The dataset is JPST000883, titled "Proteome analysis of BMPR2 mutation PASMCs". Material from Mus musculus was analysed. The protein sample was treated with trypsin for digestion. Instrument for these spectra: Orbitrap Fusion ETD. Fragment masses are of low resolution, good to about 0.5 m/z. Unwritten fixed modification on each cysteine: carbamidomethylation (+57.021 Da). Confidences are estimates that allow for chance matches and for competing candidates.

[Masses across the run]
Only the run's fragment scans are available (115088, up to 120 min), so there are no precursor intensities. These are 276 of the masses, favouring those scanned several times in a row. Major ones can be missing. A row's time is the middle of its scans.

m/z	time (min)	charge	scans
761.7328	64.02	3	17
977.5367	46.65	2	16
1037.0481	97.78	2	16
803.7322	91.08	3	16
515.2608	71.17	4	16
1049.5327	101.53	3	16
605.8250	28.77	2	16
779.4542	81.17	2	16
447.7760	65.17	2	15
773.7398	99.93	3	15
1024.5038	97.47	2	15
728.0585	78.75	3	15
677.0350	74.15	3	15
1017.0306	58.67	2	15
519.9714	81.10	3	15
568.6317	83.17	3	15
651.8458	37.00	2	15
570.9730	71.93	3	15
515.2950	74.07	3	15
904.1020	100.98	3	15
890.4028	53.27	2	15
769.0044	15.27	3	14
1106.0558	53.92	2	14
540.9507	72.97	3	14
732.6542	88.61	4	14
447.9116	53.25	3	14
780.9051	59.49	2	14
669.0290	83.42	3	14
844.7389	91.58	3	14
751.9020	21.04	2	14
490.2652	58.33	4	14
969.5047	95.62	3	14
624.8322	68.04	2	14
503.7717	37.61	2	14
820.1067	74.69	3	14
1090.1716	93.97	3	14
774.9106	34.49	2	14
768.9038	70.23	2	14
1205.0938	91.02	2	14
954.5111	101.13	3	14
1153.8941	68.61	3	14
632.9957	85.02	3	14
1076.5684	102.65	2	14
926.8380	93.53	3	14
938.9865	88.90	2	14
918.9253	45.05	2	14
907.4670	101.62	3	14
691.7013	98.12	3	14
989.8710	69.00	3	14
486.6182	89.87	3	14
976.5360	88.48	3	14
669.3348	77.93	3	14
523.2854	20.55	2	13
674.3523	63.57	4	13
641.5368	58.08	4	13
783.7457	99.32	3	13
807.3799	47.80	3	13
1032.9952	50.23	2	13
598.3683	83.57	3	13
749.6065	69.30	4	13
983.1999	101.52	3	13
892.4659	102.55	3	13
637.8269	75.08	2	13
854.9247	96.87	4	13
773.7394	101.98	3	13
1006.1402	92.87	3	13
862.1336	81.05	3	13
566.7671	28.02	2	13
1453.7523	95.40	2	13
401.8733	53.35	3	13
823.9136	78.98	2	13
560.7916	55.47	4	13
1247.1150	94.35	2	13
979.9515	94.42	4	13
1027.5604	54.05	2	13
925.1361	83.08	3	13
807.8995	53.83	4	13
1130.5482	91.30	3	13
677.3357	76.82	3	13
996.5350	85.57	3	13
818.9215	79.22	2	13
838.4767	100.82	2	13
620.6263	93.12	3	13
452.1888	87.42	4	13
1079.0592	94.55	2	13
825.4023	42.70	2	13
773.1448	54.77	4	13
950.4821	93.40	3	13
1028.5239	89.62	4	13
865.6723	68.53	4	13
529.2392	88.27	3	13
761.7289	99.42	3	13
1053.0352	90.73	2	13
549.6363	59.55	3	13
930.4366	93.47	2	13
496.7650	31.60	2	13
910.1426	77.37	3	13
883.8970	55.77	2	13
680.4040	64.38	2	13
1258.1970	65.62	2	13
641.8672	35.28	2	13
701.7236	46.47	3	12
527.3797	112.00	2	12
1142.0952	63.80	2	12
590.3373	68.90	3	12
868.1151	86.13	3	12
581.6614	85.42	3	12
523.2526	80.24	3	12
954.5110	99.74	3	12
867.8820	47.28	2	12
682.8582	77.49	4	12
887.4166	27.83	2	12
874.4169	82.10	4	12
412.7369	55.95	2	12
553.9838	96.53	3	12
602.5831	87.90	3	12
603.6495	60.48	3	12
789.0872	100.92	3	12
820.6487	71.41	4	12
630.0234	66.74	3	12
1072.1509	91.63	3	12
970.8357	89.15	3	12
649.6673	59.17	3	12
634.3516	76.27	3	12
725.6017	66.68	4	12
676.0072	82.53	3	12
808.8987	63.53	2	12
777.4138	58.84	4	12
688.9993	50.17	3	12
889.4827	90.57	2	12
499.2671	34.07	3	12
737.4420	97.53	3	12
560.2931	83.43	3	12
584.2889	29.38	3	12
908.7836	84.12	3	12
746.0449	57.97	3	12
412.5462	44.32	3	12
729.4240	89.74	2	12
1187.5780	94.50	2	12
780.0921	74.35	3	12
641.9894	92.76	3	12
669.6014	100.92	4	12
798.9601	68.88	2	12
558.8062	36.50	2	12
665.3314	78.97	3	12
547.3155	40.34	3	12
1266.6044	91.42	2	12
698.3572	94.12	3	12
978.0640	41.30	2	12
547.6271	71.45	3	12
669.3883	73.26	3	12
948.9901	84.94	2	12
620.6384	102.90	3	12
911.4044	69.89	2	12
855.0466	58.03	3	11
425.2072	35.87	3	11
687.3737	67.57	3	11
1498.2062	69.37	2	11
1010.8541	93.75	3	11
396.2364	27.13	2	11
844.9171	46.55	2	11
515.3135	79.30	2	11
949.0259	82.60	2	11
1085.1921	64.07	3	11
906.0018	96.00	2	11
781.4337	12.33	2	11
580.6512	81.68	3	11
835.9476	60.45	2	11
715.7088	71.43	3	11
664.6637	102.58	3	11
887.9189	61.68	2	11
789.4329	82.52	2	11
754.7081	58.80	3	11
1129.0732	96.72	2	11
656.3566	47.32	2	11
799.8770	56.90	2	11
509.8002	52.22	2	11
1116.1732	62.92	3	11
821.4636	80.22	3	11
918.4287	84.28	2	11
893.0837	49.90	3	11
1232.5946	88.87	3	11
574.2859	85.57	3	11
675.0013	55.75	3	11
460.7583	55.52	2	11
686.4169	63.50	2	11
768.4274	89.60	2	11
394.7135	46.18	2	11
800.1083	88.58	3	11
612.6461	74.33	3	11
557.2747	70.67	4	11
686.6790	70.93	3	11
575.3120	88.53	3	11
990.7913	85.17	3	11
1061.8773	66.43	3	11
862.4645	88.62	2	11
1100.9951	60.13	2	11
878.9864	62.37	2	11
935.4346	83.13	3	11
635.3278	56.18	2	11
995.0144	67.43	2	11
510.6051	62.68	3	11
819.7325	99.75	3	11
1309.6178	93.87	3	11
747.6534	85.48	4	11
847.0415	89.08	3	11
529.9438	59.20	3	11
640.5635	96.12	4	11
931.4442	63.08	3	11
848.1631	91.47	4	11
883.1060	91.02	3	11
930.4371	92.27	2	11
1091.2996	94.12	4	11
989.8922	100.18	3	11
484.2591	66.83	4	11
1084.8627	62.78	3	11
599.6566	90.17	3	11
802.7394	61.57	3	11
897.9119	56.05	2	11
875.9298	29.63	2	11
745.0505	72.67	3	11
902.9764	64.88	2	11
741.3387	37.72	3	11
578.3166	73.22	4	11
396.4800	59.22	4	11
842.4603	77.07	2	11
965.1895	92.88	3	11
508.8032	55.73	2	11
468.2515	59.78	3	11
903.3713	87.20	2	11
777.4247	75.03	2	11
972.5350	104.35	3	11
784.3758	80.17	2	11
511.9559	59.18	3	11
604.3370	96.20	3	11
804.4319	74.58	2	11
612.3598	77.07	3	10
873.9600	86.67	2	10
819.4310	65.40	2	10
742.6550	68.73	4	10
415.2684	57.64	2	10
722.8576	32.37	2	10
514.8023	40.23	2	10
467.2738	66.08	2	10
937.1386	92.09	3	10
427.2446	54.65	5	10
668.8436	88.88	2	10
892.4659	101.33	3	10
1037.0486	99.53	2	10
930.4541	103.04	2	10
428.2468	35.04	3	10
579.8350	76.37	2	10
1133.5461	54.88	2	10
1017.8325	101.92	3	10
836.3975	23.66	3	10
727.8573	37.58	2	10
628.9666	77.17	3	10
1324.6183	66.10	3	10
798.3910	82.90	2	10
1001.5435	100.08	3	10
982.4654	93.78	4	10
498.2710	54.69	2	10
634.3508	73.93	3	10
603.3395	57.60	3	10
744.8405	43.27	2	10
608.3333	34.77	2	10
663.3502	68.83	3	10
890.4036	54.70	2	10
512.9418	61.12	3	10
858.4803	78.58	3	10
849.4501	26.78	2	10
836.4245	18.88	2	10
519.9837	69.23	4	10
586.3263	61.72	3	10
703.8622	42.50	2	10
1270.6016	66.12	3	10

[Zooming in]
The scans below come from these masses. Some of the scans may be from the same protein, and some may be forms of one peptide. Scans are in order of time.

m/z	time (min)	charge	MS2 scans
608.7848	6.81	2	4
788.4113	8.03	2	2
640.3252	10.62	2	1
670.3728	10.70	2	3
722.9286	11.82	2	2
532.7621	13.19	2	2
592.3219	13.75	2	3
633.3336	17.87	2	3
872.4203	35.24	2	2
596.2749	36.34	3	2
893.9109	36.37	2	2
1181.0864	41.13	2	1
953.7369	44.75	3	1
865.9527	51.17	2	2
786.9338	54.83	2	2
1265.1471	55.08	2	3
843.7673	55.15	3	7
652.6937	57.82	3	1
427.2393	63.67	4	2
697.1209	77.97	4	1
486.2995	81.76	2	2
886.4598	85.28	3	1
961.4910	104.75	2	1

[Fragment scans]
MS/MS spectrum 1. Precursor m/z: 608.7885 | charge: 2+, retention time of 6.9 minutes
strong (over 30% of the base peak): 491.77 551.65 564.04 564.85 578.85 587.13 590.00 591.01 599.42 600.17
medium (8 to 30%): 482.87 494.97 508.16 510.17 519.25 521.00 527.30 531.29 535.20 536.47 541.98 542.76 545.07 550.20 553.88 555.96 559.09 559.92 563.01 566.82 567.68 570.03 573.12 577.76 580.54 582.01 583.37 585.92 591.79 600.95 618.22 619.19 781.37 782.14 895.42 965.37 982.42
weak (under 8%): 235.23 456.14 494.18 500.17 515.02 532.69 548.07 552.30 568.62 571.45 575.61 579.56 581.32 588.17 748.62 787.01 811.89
Plausible peptides:
1) YASNYSGGNKR (99%)
Protein: Phospholipid-transporting ATPase ABCA1 (Abca1, P41233)
Assignments: y5 = 531.29; y6 = 618.22; y7 = 781.37; y8 = 895.42; y9 = 982.42; y9²⁺ = 491.77; y10²⁺ = 527.30; b2 = 235.23; prec-H2O²⁺ = 600.17; y6 M+1 = 619.19

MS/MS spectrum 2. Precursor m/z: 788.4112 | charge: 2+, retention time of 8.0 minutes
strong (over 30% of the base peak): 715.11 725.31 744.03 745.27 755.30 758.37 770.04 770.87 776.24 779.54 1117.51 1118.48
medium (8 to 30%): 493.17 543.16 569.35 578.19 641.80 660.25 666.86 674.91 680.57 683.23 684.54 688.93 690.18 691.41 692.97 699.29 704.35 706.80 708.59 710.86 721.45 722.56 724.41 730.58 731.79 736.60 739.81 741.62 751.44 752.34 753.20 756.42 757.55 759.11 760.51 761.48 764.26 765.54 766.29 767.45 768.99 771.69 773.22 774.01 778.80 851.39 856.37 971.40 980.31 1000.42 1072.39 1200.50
Plausible peptides:
1) GSVSKHEFQAETKK (99%)
Protein: Heat shock protein 75 kDa, mitochondrial (Trap1, Q9CQN1)
Assignments: y6 = 704.35; y7 = 851.39; y8 = 980.31; y9 = 1117.51; y11²⁺ = 666.86; b7 = 725.31; b9 = 1000.42; b11 = 1200.50; b6-H2O = 578.19; prec-H2O²⁺ = 779.54; y9 M+1 = 1118.48

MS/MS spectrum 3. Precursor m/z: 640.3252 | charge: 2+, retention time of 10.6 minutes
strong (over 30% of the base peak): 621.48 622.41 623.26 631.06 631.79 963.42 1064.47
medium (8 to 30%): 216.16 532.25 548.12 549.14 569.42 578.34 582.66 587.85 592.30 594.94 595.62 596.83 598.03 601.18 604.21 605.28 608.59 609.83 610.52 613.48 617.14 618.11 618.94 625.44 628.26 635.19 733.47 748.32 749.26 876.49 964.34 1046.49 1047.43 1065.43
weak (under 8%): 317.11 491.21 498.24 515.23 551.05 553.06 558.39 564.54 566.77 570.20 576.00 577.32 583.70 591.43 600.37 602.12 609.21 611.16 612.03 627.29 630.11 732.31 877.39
Plausible peptides:
1) SKTSQLSGGMQR (99%)
Protein: Phospholipid-transporting ATPase ABCA1 (Abca1, P41233)
Assignments: y4 = 491.21; y5 = 548.12; y6 = 635.19; y7 = 748.32; y8 = 876.49; y9 = 963.42; y10 = 1064.47; y11²⁺ = 596.83; b2 = 216.16; b3 = 317.11; b5 = 532.25; b7 = 732.31; y10-H2O = 1046.49; b5-NH3 = 515.23; b6-H2O = 627.29; b6-NH3 = 628.26; prec-H2O²⁺ = 631.06; y5 M+1 = 549.14; y7 M+1 = 749.26; y8 M+1 = 877.39; y9 M+1 = 964.34; y10-H2O M+1 = 1047.43; y10 M+1 = 1065.43

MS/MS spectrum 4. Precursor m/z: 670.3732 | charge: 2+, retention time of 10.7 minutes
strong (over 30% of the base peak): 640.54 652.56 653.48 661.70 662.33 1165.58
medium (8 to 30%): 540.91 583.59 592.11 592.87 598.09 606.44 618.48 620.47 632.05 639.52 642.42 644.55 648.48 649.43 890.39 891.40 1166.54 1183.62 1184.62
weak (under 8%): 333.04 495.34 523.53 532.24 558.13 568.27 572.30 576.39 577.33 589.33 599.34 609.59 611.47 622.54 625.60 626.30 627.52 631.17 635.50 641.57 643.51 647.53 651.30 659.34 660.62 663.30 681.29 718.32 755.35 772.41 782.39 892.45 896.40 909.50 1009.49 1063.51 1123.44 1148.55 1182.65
Plausible peptides:
1) KMGNHLTNLRR (99%)
Protein: Ferritin light chain 1 (Ftl1, P29391)
Assignments: y5 = 659.34; y6 = 772.41; y7 = 909.50; y9²⁺ = 540.91; y10²⁺ = 606.44; b5 = 568.27; b6 = 681.29; b7 = 782.39; b8 = 896.40; b9 = 1009.49; b10 = 1165.58; b10²⁺ = 583.59; y5-NH3 = 642.42; y6-NH3 = 755.35; y9-NH3 = 1063.51; b10-NH3 = 1148.55; prec-H2O²⁺ = 661.70; prec-NH3²⁺ = 662.33; b10 M+1 = 1166.54

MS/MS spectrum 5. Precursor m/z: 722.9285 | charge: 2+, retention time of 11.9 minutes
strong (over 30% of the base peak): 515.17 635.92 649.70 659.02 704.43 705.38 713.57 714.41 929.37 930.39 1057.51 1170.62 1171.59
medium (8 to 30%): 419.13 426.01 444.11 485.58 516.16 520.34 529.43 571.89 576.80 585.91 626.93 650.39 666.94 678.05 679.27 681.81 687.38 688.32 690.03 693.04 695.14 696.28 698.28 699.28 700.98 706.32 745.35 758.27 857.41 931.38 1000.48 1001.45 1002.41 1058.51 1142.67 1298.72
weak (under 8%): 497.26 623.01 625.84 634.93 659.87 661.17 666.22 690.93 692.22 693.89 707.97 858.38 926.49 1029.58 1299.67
Plausible peptides:
1) HIHLMPLSQIKK (55%)
Protein: Protein ECT2 (Ect2, Q07139), if the peptide is right
Assignments: b8 = 929.37; b10 = 1170.62; b10²⁺ = 585.91; b11 = 1298.72; y8-H2O = 926.49; a9 = 1029.58; y9²⁺ or b9²⁺ = 529.43; y9 or b9 = 1057.51; prec-H2O²⁺ = 713.57; b8 M+1 = 930.39; b10 M+1 = 1171.59; b11 M+1 = 1299.67

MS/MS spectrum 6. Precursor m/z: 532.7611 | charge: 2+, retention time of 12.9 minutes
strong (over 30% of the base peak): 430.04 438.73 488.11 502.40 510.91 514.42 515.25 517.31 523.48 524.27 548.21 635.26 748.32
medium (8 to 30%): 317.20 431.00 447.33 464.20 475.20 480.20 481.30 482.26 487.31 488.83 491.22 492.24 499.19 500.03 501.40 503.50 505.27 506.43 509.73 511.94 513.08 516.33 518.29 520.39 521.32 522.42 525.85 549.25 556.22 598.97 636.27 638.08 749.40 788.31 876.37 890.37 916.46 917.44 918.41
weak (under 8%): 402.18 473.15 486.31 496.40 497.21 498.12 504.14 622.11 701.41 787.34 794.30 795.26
Relative to scan 3, the neutral mass is about 215.13 Da lighter. The peaks in common include scan 3's y4, y5, y6, y7 and y8. Moved by the same mass: scan 3's b5 to 317.20 (b3 here), b7 to 517.31 (b5 here).
Plausible peptides:
1) TSQLSGGMQR (99%)
Protein: Phospholipid-transporting ATPase ABCA1 (Abca1, P41233)
Assignments: y4 = 491.22; y5 = 548.21; y6 = 635.26; y7 = 748.32; y8 = 876.37; y8²⁺ = 438.73; b3 = 317.20; b5 = 517.31; b9 = 890.37; b5-H2O = 499.19; b6-H2O = 556.22; a4 = 402.18; prec-H2O²⁺ = 523.48; y4 M+1 = 492.24; b5 M+1 = 518.29; y5 M+1 = 549.25; y6 M+1 = 636.27; y7 M+1 = 749.40

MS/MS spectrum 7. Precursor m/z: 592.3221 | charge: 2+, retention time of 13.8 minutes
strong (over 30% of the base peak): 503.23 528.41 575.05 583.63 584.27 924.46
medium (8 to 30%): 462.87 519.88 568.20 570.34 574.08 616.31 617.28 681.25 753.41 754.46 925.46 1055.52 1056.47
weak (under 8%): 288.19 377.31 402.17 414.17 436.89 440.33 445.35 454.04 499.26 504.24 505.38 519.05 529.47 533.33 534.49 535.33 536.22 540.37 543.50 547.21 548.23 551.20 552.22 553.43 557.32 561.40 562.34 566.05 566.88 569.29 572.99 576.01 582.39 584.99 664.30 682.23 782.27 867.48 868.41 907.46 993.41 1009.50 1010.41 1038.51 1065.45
Relative to scan 4, this peptide measures about 156.10 Da lighter. Recurring here: scan 4's b5, b6, b7 and b9. Shifted by that mass, divided by the ion's charge: scan 4's y5 to 503.23 (y4 here), y6 to 616.31 (y5 here), y7 to 753.41 (y6 here), y9²⁺ to 462.87 (y8²⁺ here), y10²⁺ to 528.41 (y9²⁺ here).
Plausible peptides:
1) KMGNHLTNLR (99%)
Protein: Ferritin light chain 1 (Ftl1, P29391)
Assignments: y2 = 288.19; y3 = 402.17; y4 = 503.23; y5 = 616.31; y6 = 753.41; y7 = 867.48; y8 = 924.46; y8²⁺ = 462.87; y9 = 1055.52; y9²⁺ = 528.41; b5 = 568.20; b6 = 681.25; b7 = 782.27; b9 = 1009.50; y8-NH3 = 907.46; y9-NH3 = 1038.51; b4-NH3 = 414.17; b5-NH3 = 551.20; b6-NH3 = 664.30; prec-H2O²⁺ = 583.63; prec-NH3²⁺ = 584.27; y4 M+1 = 504.24; b5-NH3 M+1 = 552.22; y5 M+1 = 617.28; b6 M+1 = 682.23; y6 M+1 = 754.46; y8 M+1 = 925.46; b9 M+1 = 1010.41; y9 M+1 = 1056.47

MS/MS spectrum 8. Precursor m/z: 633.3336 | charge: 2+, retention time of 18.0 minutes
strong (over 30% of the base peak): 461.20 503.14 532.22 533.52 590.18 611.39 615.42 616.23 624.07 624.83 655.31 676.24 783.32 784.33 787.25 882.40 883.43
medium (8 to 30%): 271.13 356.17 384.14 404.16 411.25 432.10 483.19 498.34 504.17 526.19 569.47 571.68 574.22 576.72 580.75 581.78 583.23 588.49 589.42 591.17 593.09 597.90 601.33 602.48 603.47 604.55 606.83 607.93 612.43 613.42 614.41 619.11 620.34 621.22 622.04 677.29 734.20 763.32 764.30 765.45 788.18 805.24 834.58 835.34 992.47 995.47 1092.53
Plausible peptides:
1) (+42.01)-MPLFGSIFSPK (95%)
Protein: Protein chibby homolog 1 (Cby1, Q9D1C2)
Assignments: y8 = 882.40; y9 = 995.47; y9²⁺ = 498.34; y10 = 1092.53; b2 = 271.13; b3 = 384.14; y5-NH3 = 574.22; a3 = 356.17; prec-H2O²⁺ = 624.07; y8 M+1 = 883.43

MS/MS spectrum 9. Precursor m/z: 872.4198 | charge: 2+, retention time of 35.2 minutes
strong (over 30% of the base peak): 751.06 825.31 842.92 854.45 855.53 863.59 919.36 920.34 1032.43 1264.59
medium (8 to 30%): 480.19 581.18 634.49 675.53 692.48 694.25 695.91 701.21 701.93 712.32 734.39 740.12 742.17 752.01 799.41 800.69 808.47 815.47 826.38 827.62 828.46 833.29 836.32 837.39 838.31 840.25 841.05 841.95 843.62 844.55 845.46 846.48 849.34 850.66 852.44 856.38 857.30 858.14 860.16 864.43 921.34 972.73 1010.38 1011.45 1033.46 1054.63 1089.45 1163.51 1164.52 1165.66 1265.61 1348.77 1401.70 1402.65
Plausible peptides:
1) NEVHTMLGQSTEEIR (99%)
Protein: Apolipoprotein E (Apoe, P08226)
Assignments: y6 = 734.39; y8 = 919.36; y9 = 1032.43; y10 = 1163.51; y11 = 1264.59; y12 = 1401.70; y13²⁺ = 751.06; y14²⁺ = 815.47; b4 = 480.19; b5 = 581.18; b6 = 712.32; b7 = 825.31; b9 = 1010.38; b6-H2O = 694.25; prec-H2O²⁺ = 863.59; b7 M+1 = 826.38; y8 M+1 = 920.34; b9 M+1 = 1011.45; y11 M+1 = 1265.61; y12 M+1 = 1402.65

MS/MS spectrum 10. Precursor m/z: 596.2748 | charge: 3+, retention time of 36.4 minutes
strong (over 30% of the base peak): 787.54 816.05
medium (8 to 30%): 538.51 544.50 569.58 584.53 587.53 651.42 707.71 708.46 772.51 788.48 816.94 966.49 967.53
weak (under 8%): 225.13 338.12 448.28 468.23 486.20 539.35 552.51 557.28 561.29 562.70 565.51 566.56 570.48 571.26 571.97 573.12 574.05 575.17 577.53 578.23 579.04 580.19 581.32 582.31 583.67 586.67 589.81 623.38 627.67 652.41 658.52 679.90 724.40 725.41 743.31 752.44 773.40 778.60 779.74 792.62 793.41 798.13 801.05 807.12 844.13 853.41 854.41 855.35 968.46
Plausible peptides:
1) GVSEICMEEEPTHLR (99%)
Protein: Phospholipid-transporting ATPase ABCA1 (Abca1, P41233)
Assignments: y5 = 623.38; y6 = 752.44; y10²⁺ = 651.42; y11²⁺ = 707.71; y12²⁺ = 772.51; y13²⁺ = 816.05; y13³⁺ = 544.50; b5 = 486.20; b5-H2O = 468.23

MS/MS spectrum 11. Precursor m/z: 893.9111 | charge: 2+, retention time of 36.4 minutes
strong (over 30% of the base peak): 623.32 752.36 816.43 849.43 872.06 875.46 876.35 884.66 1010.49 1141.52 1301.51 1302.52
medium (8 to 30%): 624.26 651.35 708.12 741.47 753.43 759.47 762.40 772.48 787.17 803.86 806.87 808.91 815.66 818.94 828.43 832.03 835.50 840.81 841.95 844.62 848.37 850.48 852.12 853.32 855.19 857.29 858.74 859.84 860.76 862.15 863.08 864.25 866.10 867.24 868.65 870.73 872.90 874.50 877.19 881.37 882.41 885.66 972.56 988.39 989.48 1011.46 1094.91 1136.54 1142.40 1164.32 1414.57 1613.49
Same neutral mass as scan 10, at another charge and at about the same time. The peaks in common include scan 10's y5, y6, y10²⁺ and y12²⁺.
Plausible peptides:
1) GVSEICMEEEPTHLR (99%)
Protein: Phospholipid-transporting ATPase ABCA1 (Abca1, P41233)
Assignments: y5 = 623.32; y6 = 752.36; y7 = 881.37; y8 = 1010.49; y9 = 1141.52; y10 = 1301.51; y10²⁺ = 651.35; y11 = 1414.57; y12²⁺ = 772.48; b10 = 1164.32; b14²⁺ or y13-H2O²⁺ = 806.87; prec-H2O²⁺ = 884.66; y5 M+1 = 624.26; y6 M+1 = 753.43; y7 M+1 = 882.41; y8 M+1 = 1011.46; y9 M+1 = 1142.40; y10 M+1 = 1302.52

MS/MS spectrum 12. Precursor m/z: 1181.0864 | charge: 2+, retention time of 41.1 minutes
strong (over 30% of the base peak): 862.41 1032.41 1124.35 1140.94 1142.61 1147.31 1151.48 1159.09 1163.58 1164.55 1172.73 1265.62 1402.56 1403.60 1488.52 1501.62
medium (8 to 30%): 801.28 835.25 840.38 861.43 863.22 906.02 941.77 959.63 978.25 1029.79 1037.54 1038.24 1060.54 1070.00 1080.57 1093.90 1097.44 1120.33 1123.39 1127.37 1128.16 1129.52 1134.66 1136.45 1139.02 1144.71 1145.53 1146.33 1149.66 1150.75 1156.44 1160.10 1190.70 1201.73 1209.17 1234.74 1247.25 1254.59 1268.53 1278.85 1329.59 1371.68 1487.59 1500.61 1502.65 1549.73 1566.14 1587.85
Against scan 9, this peptide measures about 617.33 Da heavier. The peaks in common include that scan's y9 and y10. Shifted by that mass: that scan's b4 to 1097.44 (b9 here), b6 to 1329.59 (b11 here).
Plausible peptides:
1) LGQYRNEVHTMLGQSTEEIR (90%)
Protein: Apolipoprotein E (Apoe, P08226)
Assignments: y7 = 862.41; y9 = 1032.41; y10 = 1163.58; y13 = 1500.61; b7 = 861.43; b9 = 1097.44; b11 = 1329.59; b9-NH3 = 1080.57; y10 M+1 = 1164.55

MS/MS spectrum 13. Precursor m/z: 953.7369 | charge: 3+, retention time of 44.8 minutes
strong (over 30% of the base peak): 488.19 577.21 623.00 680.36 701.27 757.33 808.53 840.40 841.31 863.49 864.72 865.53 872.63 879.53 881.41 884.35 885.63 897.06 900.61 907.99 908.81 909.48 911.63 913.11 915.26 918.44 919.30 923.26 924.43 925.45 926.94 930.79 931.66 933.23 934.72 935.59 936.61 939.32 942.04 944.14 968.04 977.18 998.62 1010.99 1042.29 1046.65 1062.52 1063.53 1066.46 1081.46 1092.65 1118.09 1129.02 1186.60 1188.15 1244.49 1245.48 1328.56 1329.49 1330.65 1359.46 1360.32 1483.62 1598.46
Plausible peptides:
1) QSCLHPFTEDDAVDPNDSDIDPESR (90%)
Protein: Phospholipid-transporting ATPase ABCA1 (Abca1, P41233)
Assignments: y4 = 488.19; y8 = 918.44; y11 = 1244.49; y12 = 1359.46; y12²⁺ = 680.36; b12²⁺ = 701.27; b14²⁺ = 808.53; b20²⁺ = 1129.02; y11 M+1 = 1245.48; y12 M+1 = 1360.32

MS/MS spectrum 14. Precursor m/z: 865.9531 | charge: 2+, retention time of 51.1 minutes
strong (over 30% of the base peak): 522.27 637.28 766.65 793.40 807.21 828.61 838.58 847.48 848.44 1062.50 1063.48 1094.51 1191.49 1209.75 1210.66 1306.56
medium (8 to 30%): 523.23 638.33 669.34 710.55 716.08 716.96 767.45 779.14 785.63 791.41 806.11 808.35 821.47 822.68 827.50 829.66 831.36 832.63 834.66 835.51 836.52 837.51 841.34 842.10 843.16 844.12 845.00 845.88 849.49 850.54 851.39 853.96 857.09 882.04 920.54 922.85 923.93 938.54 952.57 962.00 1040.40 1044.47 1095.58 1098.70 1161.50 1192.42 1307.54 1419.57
Plausible peptides:
1) VVILDEPTAGVDPYSR (99%)
Protein: Phospholipid-transporting ATPase ABCA1 (Abca1, P41233)
Assignments: y4 = 522.27; y5 = 637.28; y7 = 793.40; y10 = 1062.50; y11 = 1191.49; y12 = 1306.56; y13 = 1419.57; y13²⁺ = 710.55; b6 = 669.34; b9 = 938.54; b11 = 1094.51; b12 = 1209.75; y10-H2O = 1044.47; b9-H2O = 920.54; prec-H2O²⁺ = 857.09; y4 M+1 = 523.23; y5 M+1 = 638.33; y10 M+1 = 1063.48; b11 M+1 = 1095.58; y11 M+1 = 1192.42; y12 M+1 = 1307.54

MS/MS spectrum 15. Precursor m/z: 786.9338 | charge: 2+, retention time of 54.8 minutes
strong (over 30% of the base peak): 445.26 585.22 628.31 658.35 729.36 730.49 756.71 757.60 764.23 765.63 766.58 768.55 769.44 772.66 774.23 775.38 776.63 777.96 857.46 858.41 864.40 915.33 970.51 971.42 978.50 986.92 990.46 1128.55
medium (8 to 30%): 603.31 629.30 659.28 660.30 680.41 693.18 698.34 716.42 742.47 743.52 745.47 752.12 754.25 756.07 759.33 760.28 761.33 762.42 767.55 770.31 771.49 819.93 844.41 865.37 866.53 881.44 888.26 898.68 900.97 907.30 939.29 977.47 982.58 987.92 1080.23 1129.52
Plausible peptides:
1) STVDSLLQANVGLQK (99%)
Protein: Phospholipid-transporting ATPase ABCA1 (Abca1, P41233)
Assignments: y4 = 445.26; y6 = 658.35; y7 = 729.36; y8 = 857.46; y9 = 970.51; y14²⁺ = 743.52; b6 = 603.31; b7 = 716.42; b8 = 844.41; b11 = 1128.55; b6-H2O = 585.22; b7-H2O = 698.34; prec-H2O²⁺ = 777.96; y6 M+1 = 659.28; y7 M+1 = 730.49; y8 M+1 = 858.41; y9 M+1 = 971.42; b11 M+1 = 1129.52

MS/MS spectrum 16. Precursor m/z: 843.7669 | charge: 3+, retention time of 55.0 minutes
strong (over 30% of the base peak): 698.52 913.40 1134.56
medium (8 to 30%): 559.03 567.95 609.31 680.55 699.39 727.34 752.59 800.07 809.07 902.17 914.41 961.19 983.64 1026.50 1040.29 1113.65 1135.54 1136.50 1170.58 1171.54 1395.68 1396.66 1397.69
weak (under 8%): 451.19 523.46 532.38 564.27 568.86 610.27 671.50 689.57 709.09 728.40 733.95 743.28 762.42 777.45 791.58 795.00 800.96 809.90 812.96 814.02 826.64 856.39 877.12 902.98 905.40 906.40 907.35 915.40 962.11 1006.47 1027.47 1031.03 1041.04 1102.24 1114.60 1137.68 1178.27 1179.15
Plausible peptides:
1) RVAGPQPAQTGAPQGSLGEYLFER (99%)
Protein: Ferritin light chain 1 (Ftl1, P29391)
Assignments: y3 = 451.19; y4 = 564.27; y5 = 727.34; y6 = 856.39; y7 = 913.40; y8 = 1026.50; y10 = 1170.58; y12 = 1395.68; y12²⁺ = 698.52; y13²⁺ = 733.95; y14²⁺ = 762.42; y15²⁺ = 812.96; y16²⁺ = 877.12; y18²⁺ = 961.19; y21²⁺ = 1102.24; b6 = 609.31; b8 = 777.45; b9 = 905.40; b10 = 1006.47; b11²⁺ = 532.38; b12 = 1134.56; b12²⁺ = 567.95; b14²⁺ = 680.55; b15²⁺ = 709.09; b16²⁺ = 752.59; b17²⁺ = 809.07; b19²⁺ = 902.17; b20²⁺ = 983.64; b21²⁺ = 1040.29; b17-H2O²⁺ = 800.07; b21-H2O²⁺ = 1031.03; b22²⁺ or y9 = 1113.65; b6 M+1 = 610.27; y5 M+1 = 728.40; b9 M+1 = 906.40; y7 M+1 = 914.41; y8 M+1 = 1027.47; b12 M+1 = 1135.54; y10 M+1 = 1171.54; y12 M+1 = 1396.66

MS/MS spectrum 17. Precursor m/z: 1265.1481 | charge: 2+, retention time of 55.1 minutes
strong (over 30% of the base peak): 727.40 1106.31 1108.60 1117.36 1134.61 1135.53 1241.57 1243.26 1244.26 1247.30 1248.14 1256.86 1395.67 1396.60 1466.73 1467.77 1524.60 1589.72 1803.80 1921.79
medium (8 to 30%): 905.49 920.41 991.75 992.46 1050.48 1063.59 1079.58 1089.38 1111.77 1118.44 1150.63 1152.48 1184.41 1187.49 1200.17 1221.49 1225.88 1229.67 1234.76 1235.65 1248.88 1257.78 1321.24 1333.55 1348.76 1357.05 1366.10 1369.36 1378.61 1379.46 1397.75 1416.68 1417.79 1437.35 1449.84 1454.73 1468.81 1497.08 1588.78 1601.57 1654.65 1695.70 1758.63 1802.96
Same neutral mass as scan 16, at another charge and at about the same time. Recurring here: that scan's b9, b12, y5 and y12.
Plausible peptides:
1) RVAGPQPAQTGAPQGSLGEYLFER (90%)
Protein: Ferritin light chain 1 (Ftl1, P29391)
Assignments: y5 = 727.40; y12 = 1395.67; y13 = 1466.73; b9 = 905.49; b11 = 1063.59; b12 = 1134.61; b15 = 1416.68; b19 = 1802.96; y10-H2O = 1152.48; y12-NH3 = 1378.61; b12 M+1 = 1135.53; y12-NH3 M+1 = 1379.46; y12 M+1 = 1396.60; b15 M+1 = 1417.79

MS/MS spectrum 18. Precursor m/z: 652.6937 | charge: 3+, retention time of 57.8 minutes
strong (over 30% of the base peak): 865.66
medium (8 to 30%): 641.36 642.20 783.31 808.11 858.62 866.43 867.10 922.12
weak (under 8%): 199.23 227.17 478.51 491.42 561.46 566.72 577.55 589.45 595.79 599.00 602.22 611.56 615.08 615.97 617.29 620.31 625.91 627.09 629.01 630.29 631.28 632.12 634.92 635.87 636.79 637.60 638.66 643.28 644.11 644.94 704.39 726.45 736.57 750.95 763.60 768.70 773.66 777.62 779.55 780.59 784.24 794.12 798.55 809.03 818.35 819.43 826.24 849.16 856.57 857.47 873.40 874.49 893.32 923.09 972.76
Plausible peptides:
1) ILDGGGQNDILEIKELTK (90%)
Protein: Phospholipid-transporting ATPase ABCA1 (Abca1, P41233)
Assignments: y13²⁺ = 750.95; y14²⁺ = 779.55; y15²⁺ = 808.11; y16²⁺ = 865.66; y17²⁺ = 922.12; b2 = 227.17; b7 = 641.36; a2 = 199.23

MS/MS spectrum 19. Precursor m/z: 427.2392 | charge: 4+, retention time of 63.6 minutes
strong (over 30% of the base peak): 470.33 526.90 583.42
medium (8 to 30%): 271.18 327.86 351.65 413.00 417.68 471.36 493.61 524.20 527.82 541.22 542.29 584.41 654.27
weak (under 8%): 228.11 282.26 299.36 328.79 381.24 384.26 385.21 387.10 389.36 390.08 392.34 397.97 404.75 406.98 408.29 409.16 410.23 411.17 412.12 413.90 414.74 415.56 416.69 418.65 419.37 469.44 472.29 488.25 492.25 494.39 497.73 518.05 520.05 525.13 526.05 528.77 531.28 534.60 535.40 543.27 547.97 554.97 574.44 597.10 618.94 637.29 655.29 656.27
Plausible peptides:
1) NLNQALLDLHALGSAR (99%)
Protein: Ferritin light chain 1 (Ftl1, P29391)
Assignments: y4 = 390.08; y9²⁺ = 470.33; y10²⁺ = 526.90; y10³⁺ = 351.65; y11²⁺ = 583.42; y14³⁺ = 493.61; b5 = 541.22; b5²⁺ = 271.18; b6 = 654.27; b6²⁺ = 327.86; b5-NH3 = 524.20; y8²⁺ or y12³⁺ = 413.00; b5-NH3 M+1 = 525.13; b5 M+1 = 542.29; b6 M+1 = 655.29

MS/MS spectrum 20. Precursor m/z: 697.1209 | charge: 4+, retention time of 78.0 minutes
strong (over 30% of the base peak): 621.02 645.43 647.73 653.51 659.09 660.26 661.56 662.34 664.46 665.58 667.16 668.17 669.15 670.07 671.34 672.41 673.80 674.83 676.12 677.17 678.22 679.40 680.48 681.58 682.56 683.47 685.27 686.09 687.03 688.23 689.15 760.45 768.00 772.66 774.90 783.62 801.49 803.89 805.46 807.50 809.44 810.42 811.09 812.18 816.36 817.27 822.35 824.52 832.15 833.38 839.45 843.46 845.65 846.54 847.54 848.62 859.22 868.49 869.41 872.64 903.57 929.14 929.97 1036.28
Plausible peptides:
1) KLSTAMALIGGPPVVFLDEPTTGMDPK (90%)
Protein: Phospholipid-transporting ATPase ABCA1 (Abca1, P41233)
Assignments: y14²⁺ = 774.90; y18²⁺ = 929.14; b14²⁺ = 669.15; b17²⁺ = 848.62

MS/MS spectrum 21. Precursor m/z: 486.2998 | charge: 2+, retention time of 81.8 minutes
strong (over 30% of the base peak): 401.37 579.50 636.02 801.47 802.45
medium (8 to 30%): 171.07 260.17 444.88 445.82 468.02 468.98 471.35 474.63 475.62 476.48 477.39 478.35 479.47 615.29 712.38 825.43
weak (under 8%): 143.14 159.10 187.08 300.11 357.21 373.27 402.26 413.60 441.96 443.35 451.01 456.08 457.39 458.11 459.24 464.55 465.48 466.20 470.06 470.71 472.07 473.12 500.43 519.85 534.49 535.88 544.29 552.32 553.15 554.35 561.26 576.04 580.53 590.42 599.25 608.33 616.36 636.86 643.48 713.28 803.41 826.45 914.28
Plausible peptides:
1) GIWELLLK (99%)
Protein: Phospholipid-transporting ATPase ABCA1 (Abca1, P41233) (or a close relative)
Assignments: y2 = 260.17; y3 = 373.27; y5 = 615.29; y6 = 801.47; y6²⁺ = 401.37; b2 = 171.07; b3 = 357.21; b5 = 599.25; b6 = 712.38; b7 = 825.43; a2 = 143.14; prec-H2O²⁺ = 477.39; imm. W = 159.10; y5 M+1 = 616.36; b6 M+1 = 713.28; y6 M+1 = 802.45; b7 M+1 = 826.45

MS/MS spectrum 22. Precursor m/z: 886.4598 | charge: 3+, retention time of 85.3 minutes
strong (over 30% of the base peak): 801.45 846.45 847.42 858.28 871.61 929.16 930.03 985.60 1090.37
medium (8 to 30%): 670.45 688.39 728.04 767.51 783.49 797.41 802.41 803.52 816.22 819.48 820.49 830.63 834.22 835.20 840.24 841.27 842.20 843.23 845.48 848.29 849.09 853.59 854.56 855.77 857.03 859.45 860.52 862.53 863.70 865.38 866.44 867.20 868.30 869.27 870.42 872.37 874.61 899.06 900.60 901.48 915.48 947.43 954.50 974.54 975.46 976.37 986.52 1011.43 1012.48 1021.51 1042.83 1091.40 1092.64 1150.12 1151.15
Plausible peptides:
1) LSTAMALIGGPPVVFLDEPTTGMDPK (90%)
Protein: Phospholipid-transporting ATPase ABCA1 (Abca1, P41233)
Assignments: y8 = 846.45; y10 = 1090.37; y16²⁺ = 871.61; y17²⁺ = 900.60; y18²⁺ = 929.16; y19²⁺ = 985.60; b7 = 688.39; b8 = 801.45; b9 = 858.28; b10 = 915.48; b15²⁺ = 728.04; b23²⁺ = 1150.12; b8 M+1 = 802.41; y8 M+1 = 847.42; b9 M+1 = 859.45; y10 M+1 = 1091.40

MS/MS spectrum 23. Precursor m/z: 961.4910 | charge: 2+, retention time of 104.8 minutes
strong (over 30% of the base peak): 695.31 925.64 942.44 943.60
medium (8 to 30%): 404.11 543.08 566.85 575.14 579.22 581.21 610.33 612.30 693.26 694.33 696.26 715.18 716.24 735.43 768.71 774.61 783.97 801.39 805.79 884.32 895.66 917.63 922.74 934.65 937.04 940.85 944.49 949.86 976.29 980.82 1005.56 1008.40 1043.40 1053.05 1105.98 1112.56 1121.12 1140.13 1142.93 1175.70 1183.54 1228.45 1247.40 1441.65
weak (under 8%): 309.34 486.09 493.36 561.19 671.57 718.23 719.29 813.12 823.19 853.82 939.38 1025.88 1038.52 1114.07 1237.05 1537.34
Plausible peptides: unknown

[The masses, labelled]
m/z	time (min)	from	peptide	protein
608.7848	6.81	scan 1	YASNYSGGNKR	Abca1
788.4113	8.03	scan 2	GSVSKHEFQAETKK	Trap1
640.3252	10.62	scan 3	SKTSQLSGGMQR	Abca1
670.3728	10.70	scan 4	KMGNHLTNLRR	Ftl1
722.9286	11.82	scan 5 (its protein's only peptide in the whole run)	HIHLMPLSQIKK (uncertain)	Ect2, if the peptide is right (rests on one peptide)
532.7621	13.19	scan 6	TSQLSGGMQR	Abca1
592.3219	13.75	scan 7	KMGNHLTNLR	Ftl1
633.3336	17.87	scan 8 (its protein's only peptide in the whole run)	(+42.01)-MPLFGSIFSPK	Cby1 (rests on one peptide)
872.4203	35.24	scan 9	NEVHTMLGQSTEEIR	Apoe
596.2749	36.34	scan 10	GVSEICMEEEPTHLR	Abca1
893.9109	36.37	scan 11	GVSEICMEEEPTHLR	Abca1
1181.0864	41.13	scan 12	LGQYRNEVHTMLGQSTEEIR	Apoe
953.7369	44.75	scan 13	QSCLHPFTEDDAVDPNDSDIDPESR	Abca1
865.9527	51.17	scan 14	VVILDEPTAGVDPYSR	Abca1
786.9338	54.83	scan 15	STVDSLLQANVGLQK	Abca1
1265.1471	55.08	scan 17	RVAGPQPAQTGAPQGSLGEYLFER	Ftl1
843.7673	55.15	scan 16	RVAGPQPAQTGAPQGSLGEYLFER	Ftl1
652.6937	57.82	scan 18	ILDGGGQNDILEIKELTK	Abca1
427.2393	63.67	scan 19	NLNQALLDLHALGSAR	Ftl1
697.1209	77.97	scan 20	KLSTAMALIGGPPVVFLDEPTTGMDPK	Abca1
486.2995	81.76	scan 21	GIWELLLK	Abca1 (or a close relative)
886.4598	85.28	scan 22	LSTAMALIGGPPVVFLDEPTTGMDPK	Abca1
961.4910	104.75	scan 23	unlabelled	-

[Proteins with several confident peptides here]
- Scans 1, 3, 6, 10, 11, 13, 14, 15, 18, 20, 21 and 22: 11 peptides of Phospholipid-transporting ATPase ABCA1 (Abca1, P41233). These scans cover residues 167-181, 882-896, 1028-1039, 1053-1068, 1070-1077, 1279-1303, 1902-1919 and 2041-2078 of its 2261 residues. 1 of the peptides could also come from a close relative.
- Scans 4, 7, 16, 17 and 19: 4 peptides of Ferritin light chain 1 (Ftl1, P29391). These scans cover residues 106-121 and 144-177 of its 183 residues.
- Scans 9 and 12: 2 peptides of Apolipoprotein E (Apoe, P08226). These scans cover residues 125-144 of its 311 residues.